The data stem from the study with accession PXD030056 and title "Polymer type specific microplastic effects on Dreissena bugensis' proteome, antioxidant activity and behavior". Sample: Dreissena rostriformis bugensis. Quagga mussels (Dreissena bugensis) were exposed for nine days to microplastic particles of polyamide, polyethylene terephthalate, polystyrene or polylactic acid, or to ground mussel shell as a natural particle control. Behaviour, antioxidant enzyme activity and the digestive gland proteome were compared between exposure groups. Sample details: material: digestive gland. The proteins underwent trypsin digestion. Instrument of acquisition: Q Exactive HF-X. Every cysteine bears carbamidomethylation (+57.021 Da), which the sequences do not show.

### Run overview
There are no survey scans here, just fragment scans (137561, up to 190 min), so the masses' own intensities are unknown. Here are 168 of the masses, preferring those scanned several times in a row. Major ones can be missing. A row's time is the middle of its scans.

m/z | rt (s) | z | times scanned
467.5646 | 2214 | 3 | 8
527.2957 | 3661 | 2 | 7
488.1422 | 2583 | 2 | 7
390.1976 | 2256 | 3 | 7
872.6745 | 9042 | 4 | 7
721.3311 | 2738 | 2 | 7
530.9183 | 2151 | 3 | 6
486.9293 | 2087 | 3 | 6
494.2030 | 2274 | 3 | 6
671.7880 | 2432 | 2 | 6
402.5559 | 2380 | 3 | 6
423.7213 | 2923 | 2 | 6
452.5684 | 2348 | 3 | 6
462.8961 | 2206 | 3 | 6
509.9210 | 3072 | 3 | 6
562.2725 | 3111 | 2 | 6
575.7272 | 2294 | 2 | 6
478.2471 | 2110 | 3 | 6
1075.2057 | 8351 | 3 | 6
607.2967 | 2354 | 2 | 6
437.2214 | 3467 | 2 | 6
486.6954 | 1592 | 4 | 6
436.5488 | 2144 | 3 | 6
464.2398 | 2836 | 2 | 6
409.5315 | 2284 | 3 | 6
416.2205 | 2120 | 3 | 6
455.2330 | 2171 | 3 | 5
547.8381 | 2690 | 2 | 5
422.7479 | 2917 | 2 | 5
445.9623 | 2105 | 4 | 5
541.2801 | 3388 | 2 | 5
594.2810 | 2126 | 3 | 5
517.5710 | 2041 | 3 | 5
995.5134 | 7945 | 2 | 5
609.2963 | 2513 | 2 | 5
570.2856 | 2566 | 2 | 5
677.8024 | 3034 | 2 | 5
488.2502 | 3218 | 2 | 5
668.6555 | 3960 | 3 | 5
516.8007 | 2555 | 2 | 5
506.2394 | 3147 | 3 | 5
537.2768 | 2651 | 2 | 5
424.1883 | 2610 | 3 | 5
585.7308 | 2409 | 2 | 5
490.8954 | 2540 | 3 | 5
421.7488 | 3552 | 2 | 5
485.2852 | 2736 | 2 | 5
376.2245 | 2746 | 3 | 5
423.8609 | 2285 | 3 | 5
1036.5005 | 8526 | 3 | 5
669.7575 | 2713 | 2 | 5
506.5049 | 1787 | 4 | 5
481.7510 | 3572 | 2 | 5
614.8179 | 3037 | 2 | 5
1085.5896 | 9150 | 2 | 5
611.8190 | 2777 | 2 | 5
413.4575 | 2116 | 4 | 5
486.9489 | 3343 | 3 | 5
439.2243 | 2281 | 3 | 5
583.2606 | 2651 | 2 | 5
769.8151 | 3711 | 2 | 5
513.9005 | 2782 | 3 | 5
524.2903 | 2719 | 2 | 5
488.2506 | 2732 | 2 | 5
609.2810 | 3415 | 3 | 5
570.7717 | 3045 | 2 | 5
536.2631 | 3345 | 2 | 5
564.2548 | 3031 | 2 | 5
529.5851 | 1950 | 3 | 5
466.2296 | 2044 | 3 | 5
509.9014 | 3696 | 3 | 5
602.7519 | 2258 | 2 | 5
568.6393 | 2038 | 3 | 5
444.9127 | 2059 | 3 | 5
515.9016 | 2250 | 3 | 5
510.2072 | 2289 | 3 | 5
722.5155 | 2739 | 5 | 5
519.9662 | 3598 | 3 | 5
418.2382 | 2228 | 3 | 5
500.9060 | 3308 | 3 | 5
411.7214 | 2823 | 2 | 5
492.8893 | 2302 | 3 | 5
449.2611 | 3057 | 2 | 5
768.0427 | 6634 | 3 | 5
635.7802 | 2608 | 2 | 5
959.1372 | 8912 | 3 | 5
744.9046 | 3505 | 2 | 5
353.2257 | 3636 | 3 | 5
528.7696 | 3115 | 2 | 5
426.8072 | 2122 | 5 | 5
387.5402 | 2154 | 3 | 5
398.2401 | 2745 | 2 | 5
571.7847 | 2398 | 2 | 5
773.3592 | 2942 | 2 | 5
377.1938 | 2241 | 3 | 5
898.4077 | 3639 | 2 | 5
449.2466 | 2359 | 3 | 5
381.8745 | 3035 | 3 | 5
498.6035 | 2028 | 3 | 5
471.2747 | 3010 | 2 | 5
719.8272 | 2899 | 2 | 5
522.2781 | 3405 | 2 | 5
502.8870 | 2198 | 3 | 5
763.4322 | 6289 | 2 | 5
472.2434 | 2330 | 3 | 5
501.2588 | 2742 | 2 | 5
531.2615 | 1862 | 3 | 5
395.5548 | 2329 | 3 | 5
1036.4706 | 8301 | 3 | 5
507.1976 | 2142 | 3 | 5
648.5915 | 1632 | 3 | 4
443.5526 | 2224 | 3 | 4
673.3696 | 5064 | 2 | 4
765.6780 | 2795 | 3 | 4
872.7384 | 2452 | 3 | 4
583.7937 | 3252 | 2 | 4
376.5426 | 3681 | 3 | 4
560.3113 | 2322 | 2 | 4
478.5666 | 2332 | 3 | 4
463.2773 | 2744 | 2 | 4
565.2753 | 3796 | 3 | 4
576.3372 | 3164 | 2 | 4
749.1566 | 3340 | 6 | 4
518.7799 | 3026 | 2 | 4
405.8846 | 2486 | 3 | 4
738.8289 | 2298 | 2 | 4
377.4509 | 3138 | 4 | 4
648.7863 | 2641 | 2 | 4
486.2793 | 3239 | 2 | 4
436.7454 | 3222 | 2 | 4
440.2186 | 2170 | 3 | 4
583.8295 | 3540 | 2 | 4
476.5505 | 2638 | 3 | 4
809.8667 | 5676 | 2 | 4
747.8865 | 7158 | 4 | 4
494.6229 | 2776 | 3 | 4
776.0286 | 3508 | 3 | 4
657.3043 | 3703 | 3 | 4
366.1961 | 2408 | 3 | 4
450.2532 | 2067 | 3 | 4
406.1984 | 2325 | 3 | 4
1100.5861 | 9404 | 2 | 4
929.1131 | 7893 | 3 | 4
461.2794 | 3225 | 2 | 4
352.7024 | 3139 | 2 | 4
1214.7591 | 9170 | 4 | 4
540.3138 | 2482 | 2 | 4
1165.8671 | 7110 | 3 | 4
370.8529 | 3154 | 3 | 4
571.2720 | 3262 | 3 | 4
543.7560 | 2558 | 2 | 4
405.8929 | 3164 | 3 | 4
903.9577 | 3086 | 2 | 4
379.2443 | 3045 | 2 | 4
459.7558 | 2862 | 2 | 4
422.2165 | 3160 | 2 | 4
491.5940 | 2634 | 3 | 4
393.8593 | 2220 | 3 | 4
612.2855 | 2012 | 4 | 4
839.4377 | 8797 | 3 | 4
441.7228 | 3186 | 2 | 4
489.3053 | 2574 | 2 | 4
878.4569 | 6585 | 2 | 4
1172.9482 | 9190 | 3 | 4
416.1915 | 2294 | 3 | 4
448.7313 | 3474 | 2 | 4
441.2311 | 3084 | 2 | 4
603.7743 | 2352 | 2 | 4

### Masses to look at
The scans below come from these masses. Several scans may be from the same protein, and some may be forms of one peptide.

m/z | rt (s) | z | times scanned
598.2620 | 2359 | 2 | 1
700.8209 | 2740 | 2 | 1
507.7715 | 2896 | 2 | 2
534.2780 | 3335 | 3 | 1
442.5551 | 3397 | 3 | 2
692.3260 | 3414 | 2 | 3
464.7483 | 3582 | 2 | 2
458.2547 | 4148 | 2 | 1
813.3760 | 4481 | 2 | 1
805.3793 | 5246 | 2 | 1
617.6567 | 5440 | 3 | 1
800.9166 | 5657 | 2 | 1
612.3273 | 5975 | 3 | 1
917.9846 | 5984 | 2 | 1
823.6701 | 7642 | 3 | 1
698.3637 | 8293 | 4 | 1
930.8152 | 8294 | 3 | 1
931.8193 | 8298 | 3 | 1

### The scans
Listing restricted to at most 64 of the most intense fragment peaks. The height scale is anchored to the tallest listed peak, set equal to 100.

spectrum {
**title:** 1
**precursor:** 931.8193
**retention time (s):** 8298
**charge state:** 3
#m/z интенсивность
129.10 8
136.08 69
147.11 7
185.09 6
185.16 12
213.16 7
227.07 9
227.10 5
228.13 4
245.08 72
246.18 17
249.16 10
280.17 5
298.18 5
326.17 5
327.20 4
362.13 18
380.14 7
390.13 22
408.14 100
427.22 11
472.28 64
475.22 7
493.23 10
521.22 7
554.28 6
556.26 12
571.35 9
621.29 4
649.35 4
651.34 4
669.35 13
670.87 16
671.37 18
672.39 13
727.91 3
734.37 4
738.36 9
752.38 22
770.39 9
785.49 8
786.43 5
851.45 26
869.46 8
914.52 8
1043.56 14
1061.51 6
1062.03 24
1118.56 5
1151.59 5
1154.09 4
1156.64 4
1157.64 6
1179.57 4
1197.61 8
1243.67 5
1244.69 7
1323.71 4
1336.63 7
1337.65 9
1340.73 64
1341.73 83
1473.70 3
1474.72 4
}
Putative peptide: VLNASALPMLGHLHPEFTQIMDEVK isolated at M+3 (0.40); VLNASALPMLGHLHPEFTQ(+0.98)IMDEVK isolated at M+2 (0.20); other (0.40)
Fragment matches (top candidate):
- y1, 147.11
- y2, 246.18
- y5, 621.29
- y6, 734.37
- y11, 1336.63
- y12, 1473.70
- y18²⁺, 1061.51
- b2, 213.16
- b3, 327.20
- b14²⁺, 727.91
- y1-H2O, 129.10
- y24-NH3²⁺, 1337.65
- a2, 185.16
- y12 M+1, 1474.72

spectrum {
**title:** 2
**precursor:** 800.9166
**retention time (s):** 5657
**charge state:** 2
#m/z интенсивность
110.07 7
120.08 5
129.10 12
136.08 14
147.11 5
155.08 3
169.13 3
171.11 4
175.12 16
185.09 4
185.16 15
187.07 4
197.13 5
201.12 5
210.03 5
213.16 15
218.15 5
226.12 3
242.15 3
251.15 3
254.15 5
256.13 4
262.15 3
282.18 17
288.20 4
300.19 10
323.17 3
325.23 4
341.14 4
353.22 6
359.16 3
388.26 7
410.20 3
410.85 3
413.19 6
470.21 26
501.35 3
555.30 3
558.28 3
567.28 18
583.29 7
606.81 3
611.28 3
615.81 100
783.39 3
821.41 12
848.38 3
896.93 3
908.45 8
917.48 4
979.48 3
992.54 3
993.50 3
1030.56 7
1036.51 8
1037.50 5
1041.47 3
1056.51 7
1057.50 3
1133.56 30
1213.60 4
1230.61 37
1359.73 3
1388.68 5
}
Putative peptide: VLSAPPGASPISFSDR (0.99)
Fragment matches:
- y1, 175.12
- y5, 611.28
- y7, 821.41
- y8, 908.45
- y9, 979.48
- y10, 1036.51
- y11, 1133.56
- y11²⁺, 567.28
- y12, 1230.61
- y12²⁺, 615.81
- y14, 1388.68
- b2, 213.16
- b3, 300.19
- y11-H2O²⁺, 558.28
- y12-H2O²⁺, 606.81
- b3-H2O, 282.18
- b4-H2O, 353.22
- a2, 185.16
- int PG, 155.08
- int SP, 185.09
- int LS, 201.12
- int PGA, 226.12
- int SAP, 256.13
- int APPG, 323.17
- int PPGAS, 410.20
- immonium F, 120.08

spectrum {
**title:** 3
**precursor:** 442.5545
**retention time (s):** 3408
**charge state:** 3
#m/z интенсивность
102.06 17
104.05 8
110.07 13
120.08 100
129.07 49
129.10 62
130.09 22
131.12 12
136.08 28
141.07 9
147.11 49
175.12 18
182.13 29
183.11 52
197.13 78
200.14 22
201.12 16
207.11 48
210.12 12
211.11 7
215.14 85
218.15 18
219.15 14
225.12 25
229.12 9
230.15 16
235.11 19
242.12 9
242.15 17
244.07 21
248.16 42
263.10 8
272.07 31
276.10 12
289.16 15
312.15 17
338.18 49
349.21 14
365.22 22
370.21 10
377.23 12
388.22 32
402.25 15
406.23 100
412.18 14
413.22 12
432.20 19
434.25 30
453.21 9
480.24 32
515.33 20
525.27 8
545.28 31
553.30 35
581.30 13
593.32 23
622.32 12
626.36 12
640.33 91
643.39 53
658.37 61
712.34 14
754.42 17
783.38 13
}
Putative peptide: QVSDLAMKDYR (0.90)
Fragment matches:
- y1, 175.12
- y2, 338.18
- y3, 453.21
- y4, 581.30
- y5, 712.34
- y6, 783.38
- b2-H2O, 210.12
- b2-NH3, 211.11
- b4-H2O, 412.18
- b5-H2O, 525.27
- a2, 200.14
- immonium M, 104.05
- immonium Y, 136.08
Probably mixed in: ELSFGTTK, 2+, precursor 441.73. Ions: y1 147.11, y2 248.16, y3 349.21, y4 406.23, y5 553.30, y6 640.33

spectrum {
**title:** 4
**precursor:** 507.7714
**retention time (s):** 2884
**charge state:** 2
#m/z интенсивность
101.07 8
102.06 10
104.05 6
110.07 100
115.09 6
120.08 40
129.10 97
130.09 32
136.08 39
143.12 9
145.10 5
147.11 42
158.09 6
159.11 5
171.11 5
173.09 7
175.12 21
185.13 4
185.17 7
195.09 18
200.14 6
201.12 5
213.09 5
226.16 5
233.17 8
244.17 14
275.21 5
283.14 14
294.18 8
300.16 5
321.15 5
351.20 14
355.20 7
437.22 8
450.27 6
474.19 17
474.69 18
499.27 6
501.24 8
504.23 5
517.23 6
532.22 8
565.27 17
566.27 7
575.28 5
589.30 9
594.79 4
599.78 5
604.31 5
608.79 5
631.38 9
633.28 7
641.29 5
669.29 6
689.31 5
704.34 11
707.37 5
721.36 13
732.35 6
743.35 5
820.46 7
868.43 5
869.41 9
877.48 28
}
Putative peptide: HGLEQVGFK (0.99)
Fragment matches:
- y1, 147.11
- y2, 294.18
- y3, 351.20
- y4, 450.27
- y6, 707.37
- y7, 820.46
- y8, 877.48
- b2, 195.09
- b4, 437.22
- b5, 565.27
- b5²⁺, 283.14
- b7, 721.36
- b8, 868.43
- y1-H2O, 129.10
- y1-NH3, 130.09
- b7-NH3, 704.34
- int GL-CO, 143.12
- int GL, 171.11
- int GLE, 300.16
- immonium Q, 101.07
- immonium E, 102.06
- immonium H, 110.07
- immonium F, 120.08

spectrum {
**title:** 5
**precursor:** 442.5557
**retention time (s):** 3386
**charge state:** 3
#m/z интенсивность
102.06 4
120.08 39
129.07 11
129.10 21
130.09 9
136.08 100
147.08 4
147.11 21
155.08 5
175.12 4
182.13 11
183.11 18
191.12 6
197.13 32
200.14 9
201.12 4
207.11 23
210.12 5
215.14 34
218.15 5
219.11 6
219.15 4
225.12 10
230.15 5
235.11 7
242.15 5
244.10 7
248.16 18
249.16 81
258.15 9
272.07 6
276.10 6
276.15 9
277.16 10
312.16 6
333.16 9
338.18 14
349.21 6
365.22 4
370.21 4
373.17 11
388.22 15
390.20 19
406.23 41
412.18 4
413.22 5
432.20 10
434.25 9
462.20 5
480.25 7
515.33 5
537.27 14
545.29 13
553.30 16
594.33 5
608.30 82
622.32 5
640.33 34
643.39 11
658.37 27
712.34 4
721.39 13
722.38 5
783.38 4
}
Same precursor as scan 3 and at about the same time. Shared peaks include that scan's y1, y2, y5 and y6.
Putative peptide: QVSDLAMKDYR (0.65); IQQELDAHNEK isolated at M+1 (0.05); other (0.30)
Fragment matches (top candidate):
- y1, 175.12
- y2, 338.18
- y5, 712.34
- y6, 783.38
- b2-H2O, 210.12
- b4-H2O, 412.18
- a2, 200.14
- immonium Y, 136.08
Probably mixed in: ELSFGTTK, 2+, precursor 441.73. Ions: y1 147.11, y2 248.16, y3 349.21, y4 406.23, y5 553.30, y6 640.33

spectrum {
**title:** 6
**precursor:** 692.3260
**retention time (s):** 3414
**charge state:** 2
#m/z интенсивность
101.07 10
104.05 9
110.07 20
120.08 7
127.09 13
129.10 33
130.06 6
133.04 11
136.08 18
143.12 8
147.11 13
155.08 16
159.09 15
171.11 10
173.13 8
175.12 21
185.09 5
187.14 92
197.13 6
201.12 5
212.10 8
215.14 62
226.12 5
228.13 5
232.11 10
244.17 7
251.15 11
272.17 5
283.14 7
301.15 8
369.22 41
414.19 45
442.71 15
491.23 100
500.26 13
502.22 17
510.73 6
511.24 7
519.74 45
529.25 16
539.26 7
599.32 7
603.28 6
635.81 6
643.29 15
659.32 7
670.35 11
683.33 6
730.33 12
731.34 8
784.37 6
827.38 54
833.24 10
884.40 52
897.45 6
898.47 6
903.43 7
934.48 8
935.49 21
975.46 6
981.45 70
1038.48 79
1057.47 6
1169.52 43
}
Putative peptide: TLMGPGPSNCPPR (0.99)
Fragment matches:
- y1, 175.12
- y2, 272.17
- y3, 369.22
- y4, 529.25
- y5, 643.29
- y6, 730.33
- y7, 827.38
- y7²⁺, 414.19
- y8, 884.40
- y8²⁺, 442.71
- y9, 981.45
- y9²⁺, 491.23
- y10, 1038.48
- y10²⁺, 519.74
- y11, 1169.52
- b2, 215.14
- b5, 500.26
- y10-H2O²⁺, 510.73
- b2-H2O, 197.13
- b6-H2O, 539.26
- a2, 187.14
- int GP-CO, 127.09
- int GP, 155.08
- int PS, 185.09
- int GPG, 212.10
- immonium M, 104.05
- immonium C(cam), 133.04
- y10-H2O²⁺ M+1, 511.24

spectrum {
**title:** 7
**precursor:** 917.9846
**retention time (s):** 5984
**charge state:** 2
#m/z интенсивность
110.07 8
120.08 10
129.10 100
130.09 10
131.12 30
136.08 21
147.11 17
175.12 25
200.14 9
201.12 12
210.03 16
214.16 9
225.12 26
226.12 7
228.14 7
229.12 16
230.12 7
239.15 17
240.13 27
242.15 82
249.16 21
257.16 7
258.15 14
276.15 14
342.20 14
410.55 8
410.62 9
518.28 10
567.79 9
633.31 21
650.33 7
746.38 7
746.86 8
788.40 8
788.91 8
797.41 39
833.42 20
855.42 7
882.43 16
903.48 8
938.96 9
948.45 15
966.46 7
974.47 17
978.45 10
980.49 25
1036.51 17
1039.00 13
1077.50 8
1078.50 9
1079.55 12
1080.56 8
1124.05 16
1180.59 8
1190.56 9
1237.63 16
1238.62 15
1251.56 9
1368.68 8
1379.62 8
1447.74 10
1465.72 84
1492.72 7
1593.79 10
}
Putative peptide: LQKPMGTVFSLDEIEK (0.99)
Fragment matches:
- y1, 147.11
- y2, 276.15
- y4, 518.28
- y5, 633.31
- y7, 833.42
- y8, 980.49
- y9, 1079.55
- y11, 1237.63
- y12, 1368.68
- y13, 1465.72
- y14, 1593.79
- y14²⁺, 797.41
- b2, 242.15
- y1-H2O, 129.10
- y1-NH3, 130.09
- y2-H2O, 258.15
- y14-H2O²⁺, 788.40
- y14-NH3²⁺, 788.91
- b2-NH3, 225.12
- b12-H2O²⁺, 650.33
- a2, 214.16
- int TV, 201.12
- int LD, 229.12
- int QK, 257.16
- immonium F, 120.08

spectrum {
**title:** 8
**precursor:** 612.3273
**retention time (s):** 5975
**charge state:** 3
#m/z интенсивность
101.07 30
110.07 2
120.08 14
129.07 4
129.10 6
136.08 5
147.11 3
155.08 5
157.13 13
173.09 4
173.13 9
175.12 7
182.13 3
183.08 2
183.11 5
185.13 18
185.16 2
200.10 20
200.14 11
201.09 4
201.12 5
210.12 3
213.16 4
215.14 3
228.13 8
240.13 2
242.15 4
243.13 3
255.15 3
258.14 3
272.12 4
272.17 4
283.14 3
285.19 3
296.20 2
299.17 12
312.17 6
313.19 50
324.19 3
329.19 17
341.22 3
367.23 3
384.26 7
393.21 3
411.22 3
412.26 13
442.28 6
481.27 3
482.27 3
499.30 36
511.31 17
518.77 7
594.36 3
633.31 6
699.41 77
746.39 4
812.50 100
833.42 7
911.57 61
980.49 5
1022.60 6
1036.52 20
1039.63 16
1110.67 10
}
The same neutral mass as scan 7, in a different charge state and at about the same time. The peaks in common include scan 7's b2, y1, y5, y7 and y8.
Putative peptide: LQKPMGTVFSLDEIEK (0.90)
Fragment matches:
- y1, 147.11
- y5, 633.31
- y6, 746.39
- y7, 833.42
- y8, 980.49
- b2, 242.15
- y1-H2O, 129.10
- y2-H2O, 258.14
- immonium Q, 101.07
- immonium F, 120.08

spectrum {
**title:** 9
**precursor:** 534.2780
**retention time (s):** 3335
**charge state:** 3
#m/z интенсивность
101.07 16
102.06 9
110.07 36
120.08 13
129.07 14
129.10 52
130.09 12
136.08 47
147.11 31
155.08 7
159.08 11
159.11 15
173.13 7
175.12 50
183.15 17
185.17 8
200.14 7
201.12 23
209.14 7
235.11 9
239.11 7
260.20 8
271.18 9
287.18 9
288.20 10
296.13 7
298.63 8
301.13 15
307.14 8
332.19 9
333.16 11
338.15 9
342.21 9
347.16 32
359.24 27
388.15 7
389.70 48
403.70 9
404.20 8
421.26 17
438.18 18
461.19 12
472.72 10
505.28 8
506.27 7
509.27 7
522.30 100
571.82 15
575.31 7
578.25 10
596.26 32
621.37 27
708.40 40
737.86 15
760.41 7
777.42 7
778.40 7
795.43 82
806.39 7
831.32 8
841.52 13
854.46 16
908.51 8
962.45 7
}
Putative peptide: YHHTGPISSVYAIR (0.99)
Fragment matches:
- y1, 175.12
- y2, 288.20
- y3, 359.24
- y4, 522.30
- y5, 621.37
- y6, 708.40
- y7, 795.43
- b2, 301.13
- b3, 438.18
- b5, 596.26
- b5²⁺, 298.63
- b6²⁺, 347.16
- b7, 806.39
- b7²⁺, 403.70
- y2-NH3, 271.18
- y3-NH3, 342.21
- y4-NH3, 505.28
- y7-H2O, 777.42
- y7-NH3, 778.40
- y7-NH3²⁺, 389.70
- b5-H2O, 578.25
- b6-H2O²⁺, 338.15
- b9-H2O, 962.45
- int GP, 155.08
- int TG, 159.08
- int IS-CO, 173.13
- int IS, 201.12
- int YA, 235.11
- int HT, 239.11
- int HTG, 296.13
- immonium H, 110.07
- immonium Y, 136.08

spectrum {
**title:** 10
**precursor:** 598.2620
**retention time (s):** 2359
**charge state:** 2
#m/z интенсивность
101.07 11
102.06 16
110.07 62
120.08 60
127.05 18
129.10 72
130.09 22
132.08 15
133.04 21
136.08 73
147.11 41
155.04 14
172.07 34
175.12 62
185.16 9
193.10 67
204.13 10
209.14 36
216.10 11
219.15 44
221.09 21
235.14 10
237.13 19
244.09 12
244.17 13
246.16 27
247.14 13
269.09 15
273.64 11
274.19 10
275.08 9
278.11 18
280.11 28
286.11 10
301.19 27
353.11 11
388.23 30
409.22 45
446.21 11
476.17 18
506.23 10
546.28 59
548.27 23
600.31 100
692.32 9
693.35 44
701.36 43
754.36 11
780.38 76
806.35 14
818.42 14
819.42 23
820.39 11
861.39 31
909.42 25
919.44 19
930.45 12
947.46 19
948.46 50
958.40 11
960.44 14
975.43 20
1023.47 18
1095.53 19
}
Putative peptide: GYNCTPDNVR (0.99)
Fragment matches:
- y1, 175.12
- y2, 274.19
- y3, 388.23
- y5, 600.31
- y6, 701.36
- y7, 861.39
- y8, 975.43
- b2, 221.09
- y8-NH3, 958.40
- a2, 193.10
- immonium C(cam), 133.04
- immonium Y, 136.08

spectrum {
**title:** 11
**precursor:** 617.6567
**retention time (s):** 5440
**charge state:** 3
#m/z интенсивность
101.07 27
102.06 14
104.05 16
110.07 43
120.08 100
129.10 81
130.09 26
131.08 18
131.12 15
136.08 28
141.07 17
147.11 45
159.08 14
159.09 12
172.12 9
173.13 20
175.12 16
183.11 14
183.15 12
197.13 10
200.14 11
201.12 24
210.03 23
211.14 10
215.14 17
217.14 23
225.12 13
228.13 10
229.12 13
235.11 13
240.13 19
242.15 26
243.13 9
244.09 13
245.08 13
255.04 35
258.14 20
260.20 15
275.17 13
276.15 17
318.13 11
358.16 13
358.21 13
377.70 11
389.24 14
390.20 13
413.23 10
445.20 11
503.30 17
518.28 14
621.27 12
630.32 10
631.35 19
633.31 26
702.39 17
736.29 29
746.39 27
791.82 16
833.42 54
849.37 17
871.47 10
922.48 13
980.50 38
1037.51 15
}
Against scan 8, the neutral mass is about 15.99 Da heavier. The peaks in common include that scan's b2, y1, y5, y6, y7 and y8.
Putative peptide: LQKPM(+15.99)GTVFSLDEIEK (0.99)
Fragment matches:
- y1, 147.11
- y2, 276.15
- y3, 389.24
- y4, 518.28
- y5, 633.31
- y6, 746.39
- y7, 833.42
- y8, 980.50
- b2, 242.15
- b8, 871.47
- y1-H2O, 129.10
- y1-NH3, 130.09
- y2-H2O, 258.14
- b2-NH3, 225.12
- b7-H2O²⁺, 377.70
- int LDE, 358.16
- immonium Q, 101.07
- immonium E, 102.06
- immonium M, 104.05
- immonium F, 120.08

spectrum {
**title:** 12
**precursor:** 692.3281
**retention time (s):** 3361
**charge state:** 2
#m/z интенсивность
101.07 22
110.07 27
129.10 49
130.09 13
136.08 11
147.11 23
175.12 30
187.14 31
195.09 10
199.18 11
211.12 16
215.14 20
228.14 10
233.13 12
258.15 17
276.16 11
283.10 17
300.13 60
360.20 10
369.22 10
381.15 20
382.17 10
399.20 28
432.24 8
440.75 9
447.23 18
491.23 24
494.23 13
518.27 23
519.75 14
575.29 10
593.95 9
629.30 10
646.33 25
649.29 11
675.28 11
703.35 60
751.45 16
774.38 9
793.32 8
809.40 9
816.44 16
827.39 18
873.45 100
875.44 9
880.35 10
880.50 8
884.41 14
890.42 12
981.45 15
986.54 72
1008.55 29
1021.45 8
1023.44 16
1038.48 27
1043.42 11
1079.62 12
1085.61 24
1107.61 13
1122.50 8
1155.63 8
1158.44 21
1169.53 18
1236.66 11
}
The same precursor as scan 6. Shared peaks include that scan's y3, y7, y8, y9, y9²⁺, y10, y10²⁺ and y11.
Putative peptide: TLMGPGPSNCPPR (0.99)
Fragment matches:
- y1, 175.12
- y3, 369.22
- y7, 827.39
- y8, 884.41
- y9, 981.45
- y9²⁺, 491.23
- y10, 1038.48
- y10²⁺, 519.75
- y11, 1169.53
- b2, 215.14
- y10-NH3, 1021.45
- a2, 187.14
Probably mixed in: NGQVIGIGAGQQSR, 2+, precursor 692.87. Ions: b3 300.13, b4 399.20, y4 518.27, y5 575.29, y6 646.33, y7 703.35, y8 816.44, y9 873.45, y10 986.54, y11 1085.61

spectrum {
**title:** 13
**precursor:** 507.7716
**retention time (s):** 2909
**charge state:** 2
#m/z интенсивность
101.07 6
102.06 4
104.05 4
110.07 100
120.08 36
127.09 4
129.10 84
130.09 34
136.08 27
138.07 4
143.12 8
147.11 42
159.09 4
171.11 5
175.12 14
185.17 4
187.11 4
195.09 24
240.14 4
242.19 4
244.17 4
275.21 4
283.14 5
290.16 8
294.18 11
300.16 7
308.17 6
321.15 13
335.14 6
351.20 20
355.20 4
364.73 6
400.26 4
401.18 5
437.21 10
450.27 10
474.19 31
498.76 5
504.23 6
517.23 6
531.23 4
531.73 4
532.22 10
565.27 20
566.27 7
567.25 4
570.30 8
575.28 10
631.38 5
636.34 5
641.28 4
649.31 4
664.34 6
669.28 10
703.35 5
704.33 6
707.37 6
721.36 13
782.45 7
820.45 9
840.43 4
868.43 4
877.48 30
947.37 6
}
The same precursor as scan 4 and at about the same time. Shared peaks include scan 4's b8, y1, y2, y3, y4, y6, y7 and y8.
Putative peptide: HGLEQVGFK (0.99)
Fragment matches:
- y1, 147.11
- y2, 294.18
- y3, 351.20
- y4, 450.27
- y6, 707.37
- y7, 820.45
- y8, 877.48
- b2, 195.09
- b3, 308.17
- b4, 437.21
- b5, 565.27
- b5²⁺, 283.14
- b6, 664.34
- b7, 721.36
- b8, 868.43
- y1-H2O, 129.10
- y1-NH3, 130.09
- b3-H2O, 290.16
- b7-H2O, 703.35
- b7-NH3, 704.33
- a6, 636.34
- precursor-H2O²⁺, 498.76
- int GL-CO, 143.12
- int GL, 171.11
- int GLE, 300.16
- immonium Q, 101.07
- immonium E, 102.06
- immonium H, 110.07
- immonium F, 120.08

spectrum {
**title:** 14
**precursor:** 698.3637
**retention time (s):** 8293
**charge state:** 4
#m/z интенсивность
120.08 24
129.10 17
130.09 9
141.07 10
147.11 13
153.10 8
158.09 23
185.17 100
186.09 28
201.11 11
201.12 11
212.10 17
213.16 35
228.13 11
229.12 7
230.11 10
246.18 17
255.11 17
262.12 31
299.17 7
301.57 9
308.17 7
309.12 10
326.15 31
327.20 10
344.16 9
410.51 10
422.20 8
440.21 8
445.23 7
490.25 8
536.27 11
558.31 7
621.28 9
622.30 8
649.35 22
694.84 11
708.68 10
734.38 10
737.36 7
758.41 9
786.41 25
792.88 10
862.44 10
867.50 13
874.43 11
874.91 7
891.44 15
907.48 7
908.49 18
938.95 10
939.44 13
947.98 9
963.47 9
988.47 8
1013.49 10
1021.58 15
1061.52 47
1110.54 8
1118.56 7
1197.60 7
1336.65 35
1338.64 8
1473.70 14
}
Putative peptide: VLNASALPMLGHLHPEFTQIMDEVK (0.99)
Fragment matches:
- y1, 147.11
- y2, 246.18
- y4, 490.25
- y5, 621.28
- y6, 734.38
- y7, 862.44
- y8, 963.47
- y9, 1110.54
- y11, 1336.65
- y12, 1473.70
- y12²⁺, 737.36
- y18²⁺, 1061.52
- b2, 213.16
- b3, 327.20
- y1-H2O, 129.10
- y1-NH3, 130.09
- a2, 185.17
- int ASA-H2O, 212.10
- int ASA, 230.11
- int LNA, 299.17
- int LGH, 308.17
- int NASA, 344.16
- int GHLH, 445.23
- int PMLGH, 536.27
- int PMLGHL, 649.35
- immonium F, 120.08

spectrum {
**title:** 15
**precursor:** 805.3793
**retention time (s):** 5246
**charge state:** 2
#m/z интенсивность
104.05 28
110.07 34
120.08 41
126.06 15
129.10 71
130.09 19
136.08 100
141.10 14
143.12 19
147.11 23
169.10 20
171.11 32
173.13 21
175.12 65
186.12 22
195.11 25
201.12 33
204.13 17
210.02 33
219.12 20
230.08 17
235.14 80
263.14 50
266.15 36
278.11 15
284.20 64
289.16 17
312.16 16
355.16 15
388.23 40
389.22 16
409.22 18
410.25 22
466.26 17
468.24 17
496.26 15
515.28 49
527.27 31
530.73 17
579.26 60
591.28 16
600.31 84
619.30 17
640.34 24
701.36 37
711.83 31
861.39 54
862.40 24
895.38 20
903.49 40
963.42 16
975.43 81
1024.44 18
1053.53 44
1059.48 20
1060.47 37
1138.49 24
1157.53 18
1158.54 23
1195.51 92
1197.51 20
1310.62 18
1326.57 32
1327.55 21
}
Against scan 10, this peptide measures about 414.23 Da heavier. The peaks in common include that scan's y1, y3, y5, y6, y7 and y8.
Putative peptide: IGLMGYNCTPDNVR (0.99)
Fragment matches:
- y1, 175.12
- y3, 388.23
- y5, 600.31
- y6, 701.36
- y7, 861.39
- y8, 975.43
- y9, 1138.49
- y10, 1195.51
- b2, 171.11
- b3, 284.20
- a2, 143.12
- immonium M, 104.05
- immonium Y, 136.08

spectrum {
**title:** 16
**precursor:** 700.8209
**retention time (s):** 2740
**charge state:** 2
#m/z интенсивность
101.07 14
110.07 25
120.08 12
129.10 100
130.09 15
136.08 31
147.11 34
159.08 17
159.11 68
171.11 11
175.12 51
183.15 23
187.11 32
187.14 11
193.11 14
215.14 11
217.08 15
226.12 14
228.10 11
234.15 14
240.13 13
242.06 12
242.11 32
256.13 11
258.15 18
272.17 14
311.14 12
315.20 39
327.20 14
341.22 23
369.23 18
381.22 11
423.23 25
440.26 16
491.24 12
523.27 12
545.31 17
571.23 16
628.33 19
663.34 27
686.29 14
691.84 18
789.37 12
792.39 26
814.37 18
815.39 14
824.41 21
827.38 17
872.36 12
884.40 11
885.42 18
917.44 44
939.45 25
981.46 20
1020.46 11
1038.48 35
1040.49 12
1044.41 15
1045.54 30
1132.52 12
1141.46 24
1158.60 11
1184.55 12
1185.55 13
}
Putative peptide: TLM(+15.99)GPGPSNCPPR isolated at M+1 (0.90)
Fragment matches:
- y1, 175.12
- y2, 272.17
- y3, 369.23
- y7, 827.38
- y8, 884.40
- y9, 981.46
- y9²⁺, 491.24
- y10, 1038.48
- b2, 215.14
- y10-H2O, 1020.46
- a2, 187.14

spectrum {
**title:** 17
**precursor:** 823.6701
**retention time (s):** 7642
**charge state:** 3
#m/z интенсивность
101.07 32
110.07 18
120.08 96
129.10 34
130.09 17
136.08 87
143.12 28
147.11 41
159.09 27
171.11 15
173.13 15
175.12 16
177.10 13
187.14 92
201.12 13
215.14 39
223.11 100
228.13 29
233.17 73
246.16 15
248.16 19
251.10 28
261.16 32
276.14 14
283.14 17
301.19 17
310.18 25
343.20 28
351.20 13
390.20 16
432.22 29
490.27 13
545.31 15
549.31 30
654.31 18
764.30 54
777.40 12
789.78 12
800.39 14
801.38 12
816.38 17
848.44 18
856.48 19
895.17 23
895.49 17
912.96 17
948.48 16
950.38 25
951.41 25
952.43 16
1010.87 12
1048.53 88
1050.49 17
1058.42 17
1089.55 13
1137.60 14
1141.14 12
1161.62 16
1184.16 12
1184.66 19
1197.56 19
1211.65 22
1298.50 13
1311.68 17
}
Putative peptide: SYYFDMNHLANYWGCDGEAR (0.90)
Fragment matches:
- y1, 175.12
- y2, 246.16
- y4, 432.22
- y7, 764.30
- y8, 950.38
- y11, 1298.50
- b2, 251.10
- b8, 1058.42
- b16-NH3²⁺, 1010.87
- a2, 223.11
- immonium H, 110.07
- immonium F, 120.08
- immonium Y, 136.08
- immonium W, 159.09

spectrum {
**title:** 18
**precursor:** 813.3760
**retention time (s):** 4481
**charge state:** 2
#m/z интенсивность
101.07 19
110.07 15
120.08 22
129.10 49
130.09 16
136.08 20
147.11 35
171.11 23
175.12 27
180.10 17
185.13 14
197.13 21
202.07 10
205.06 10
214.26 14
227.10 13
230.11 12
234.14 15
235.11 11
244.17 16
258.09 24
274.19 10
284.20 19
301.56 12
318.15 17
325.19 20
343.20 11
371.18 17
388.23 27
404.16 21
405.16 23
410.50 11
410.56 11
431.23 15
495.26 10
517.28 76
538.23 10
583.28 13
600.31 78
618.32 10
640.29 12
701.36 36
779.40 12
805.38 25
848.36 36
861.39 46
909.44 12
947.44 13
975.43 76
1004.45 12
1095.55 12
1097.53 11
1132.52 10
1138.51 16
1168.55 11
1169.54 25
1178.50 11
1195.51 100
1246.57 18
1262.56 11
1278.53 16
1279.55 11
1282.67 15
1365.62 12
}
Against scan 15, the neutral mass is about 15.99 Da heavier. Shared peaks include that scan's b3, y1, y3, y5, y6, y7, y8 and y10.
Putative peptide: IGLM(+15.99)GYNCTPDNVR (0.99)
Fragment matches:
- y1, 175.12
- y2, 274.19
- y3, 388.23
- y5, 600.31
- y6, 701.36
- y7, 861.39
- y8, 975.43
- y10, 1195.51
- b2, 171.11
- b3, 284.20
- b4, 431.23
- y5-NH3, 583.28
- y10-NH3, 1178.50
- int GLM(+15.99), 318.15
- immonium Y, 136.08
Probably mixed in: RFWQDDVGQGGFSK, 2+, precursor 813.88. Ions: y1 147.11, y2 234.14, y5 495.26, b4 618.32, y8 779.40, b6 848.36, b7 947.44

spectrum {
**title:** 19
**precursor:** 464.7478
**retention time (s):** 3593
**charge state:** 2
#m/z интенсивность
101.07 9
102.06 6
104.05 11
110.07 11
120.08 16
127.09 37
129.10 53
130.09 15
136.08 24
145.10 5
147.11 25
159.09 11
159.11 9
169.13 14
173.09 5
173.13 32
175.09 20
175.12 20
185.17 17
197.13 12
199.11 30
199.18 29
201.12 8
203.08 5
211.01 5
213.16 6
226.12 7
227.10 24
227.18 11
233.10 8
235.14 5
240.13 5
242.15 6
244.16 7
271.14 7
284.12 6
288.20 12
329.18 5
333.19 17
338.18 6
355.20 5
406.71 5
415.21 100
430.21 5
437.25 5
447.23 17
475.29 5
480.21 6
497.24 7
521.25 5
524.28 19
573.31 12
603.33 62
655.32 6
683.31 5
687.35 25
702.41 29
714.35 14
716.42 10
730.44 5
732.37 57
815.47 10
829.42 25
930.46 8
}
Putative peptide: VPEGVNWK (0.99)
Fragment matches:
- y1, 147.11
- y2, 333.19
- y3, 447.23
- y5, 603.33
- y6, 732.37
- y7, 829.42
- y7²⁺, 415.21
- b2, 197.13
- y1-H2O, 129.10
- y1-NH3, 130.09
- y6-H2O, 714.35
- a2, 169.13
- int GVN, 271.14
- int PEG, 284.12
- int PEGVN, 497.24
- int PEGVNW, 683.31
- immonium E, 102.06
- immonium W, 159.09

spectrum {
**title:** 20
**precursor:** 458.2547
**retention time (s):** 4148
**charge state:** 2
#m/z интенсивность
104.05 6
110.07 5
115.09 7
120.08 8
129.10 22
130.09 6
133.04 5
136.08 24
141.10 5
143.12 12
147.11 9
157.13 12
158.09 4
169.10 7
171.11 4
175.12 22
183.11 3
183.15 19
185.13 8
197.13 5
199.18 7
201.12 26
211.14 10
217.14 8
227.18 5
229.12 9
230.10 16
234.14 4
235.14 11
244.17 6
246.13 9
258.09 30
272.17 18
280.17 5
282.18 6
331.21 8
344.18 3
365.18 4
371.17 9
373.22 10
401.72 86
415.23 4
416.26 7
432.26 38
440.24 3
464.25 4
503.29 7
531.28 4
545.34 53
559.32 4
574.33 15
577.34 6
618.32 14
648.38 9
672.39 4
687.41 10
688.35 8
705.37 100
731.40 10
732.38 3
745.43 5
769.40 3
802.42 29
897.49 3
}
Putative peptide: LPCITGVR (0.90)
Fragment matches:
- y1, 175.12
- y3, 331.21
- y4, 432.26
- y5, 545.34
- y6, 705.37
- y7, 802.42
- y7²⁺, 401.72
- b2, 211.14
- b3, 371.17
- y1-NH3, 158.09
- y4-NH3, 415.23
- y6-H2O²⁺, 344.18
- a2, 183.15
- int PC-CO, 230.10
- int PC, 258.09
- immonium C(cam), 133.04

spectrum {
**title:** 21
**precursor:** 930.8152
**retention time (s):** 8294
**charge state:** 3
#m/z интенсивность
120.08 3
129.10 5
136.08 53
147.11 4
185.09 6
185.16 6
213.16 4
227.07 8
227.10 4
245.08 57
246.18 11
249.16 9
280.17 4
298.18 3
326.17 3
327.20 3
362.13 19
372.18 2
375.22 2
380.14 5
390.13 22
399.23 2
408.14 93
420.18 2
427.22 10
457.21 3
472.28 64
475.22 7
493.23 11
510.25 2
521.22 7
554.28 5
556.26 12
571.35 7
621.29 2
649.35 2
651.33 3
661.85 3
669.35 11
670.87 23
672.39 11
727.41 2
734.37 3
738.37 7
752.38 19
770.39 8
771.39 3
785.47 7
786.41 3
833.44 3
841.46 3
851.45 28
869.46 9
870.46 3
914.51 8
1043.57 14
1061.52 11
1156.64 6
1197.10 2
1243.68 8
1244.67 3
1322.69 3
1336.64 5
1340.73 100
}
Same neutral mass as scan 14, at another charge and at about the same time. Shared peaks include that scan's b2, b3, y1, y2, y5, y6, y11 and y18²⁺.
Putative peptide: VLNASALPMLGHLHPEFTQIMDEVK (0.90)
Fragment matches:
- y1, 147.11
- y2, 246.18
- y3, 375.22
- y5, 621.29
- y6, 734.37
- y11, 1336.64
- y18²⁺, 1061.52
- y21²⁺, 1197.10
- b2, 213.16
- b3, 327.20
- y1-H2O, 129.10
- a2, 185.16
- immonium F, 120.08

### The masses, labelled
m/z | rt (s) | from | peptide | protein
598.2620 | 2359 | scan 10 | GYNCTPDNVR | Alanine--glyoxylate aminotransferase (A0A9D4H855)
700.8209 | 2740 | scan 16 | TLM(+15.99)GPGPSNCPPR isolated at M+1 | Alanine--glyoxylate aminotransferase (A0A9D4H855)
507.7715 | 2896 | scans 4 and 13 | HGLEQVGFK | Alanine--glyoxylate aminotransferase (A0A9D4H855)
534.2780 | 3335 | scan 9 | YHHTGPISSVYAIR | Alanine--glyoxylate aminotransferase (A0A9D4H855)
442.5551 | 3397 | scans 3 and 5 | QVSDLAMKDYR | Alanine--glyoxylate aminotransferase (A0A9D4H855)
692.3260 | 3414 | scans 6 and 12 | TLMGPGPSNCPPR | Alanine--glyoxylate aminotransferase (A0A9D4H855)
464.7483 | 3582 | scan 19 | VPEGVNWK | Alanine--glyoxylate aminotransferase (A0A9D4H855)
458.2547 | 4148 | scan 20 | LPCITGVR | Alanine--glyoxylate aminotransferase (A0A9D4H855)
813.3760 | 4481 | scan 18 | IGLM(+15.99)GYNCTPDNVR | Alanine--glyoxylate aminotransferase (A0A9D4H855)
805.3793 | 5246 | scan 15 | IGLMGYNCTPDNVR | Alanine--glyoxylate aminotransferase (A0A9D4H855)
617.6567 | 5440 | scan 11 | LQKPM(+15.99)GTVFSLDEIEK | Alanine--glyoxylate aminotransferase (A0A9D4H855)
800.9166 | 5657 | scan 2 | VLSAPPGASPISFSDR | Alanine--glyoxylate aminotransferase (A0A9D4H855)
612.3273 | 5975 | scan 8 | LQKPMGTVFSLDEIEK | Alanine--glyoxylate aminotransferase (A0A9D4H855)
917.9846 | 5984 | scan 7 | LQKPMGTVFSLDEIEK | Alanine--glyoxylate aminotransferase (A0A9D4H855)
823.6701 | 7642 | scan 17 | SYYFDMNHLANYWGCDGEAR | Alanine--glyoxylate aminotransferase (A0A9D4H855)
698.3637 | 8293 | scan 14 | VLNASALPMLGHLHPEFTQIMDEVK | Alanine--glyoxylate aminotransferase (A0A9D4H855)
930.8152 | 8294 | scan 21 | VLNASALPMLGHLHPEFTQIMDEVK | Alanine--glyoxylate aminotransferase (A0A9D4H855)
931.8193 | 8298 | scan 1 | VLNASALPMLGHLHPEFTQIMDEVK isolated at M+3 (only a guess) | Alanine--glyoxylate aminotransferase (A0A9D4H855), if the peptide is right

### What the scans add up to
- Scans 2, 3, 4, 6, 7, 8, 9, 10, 11, 12, 13, 14, 15, 16, 17, 18, 19, 20 and 21: 12 peptides of Alanine--glyoxylate aminotransferase (DPMN_128970, A0A9D4H855, Dreissena polymorpha). These scans cover residues 69-106, 171-186, 255-270, 284-303, 305-318, 363-389, 406-419 and 427-435 of its 442 residues. Scans 1 and 5 may belong here too.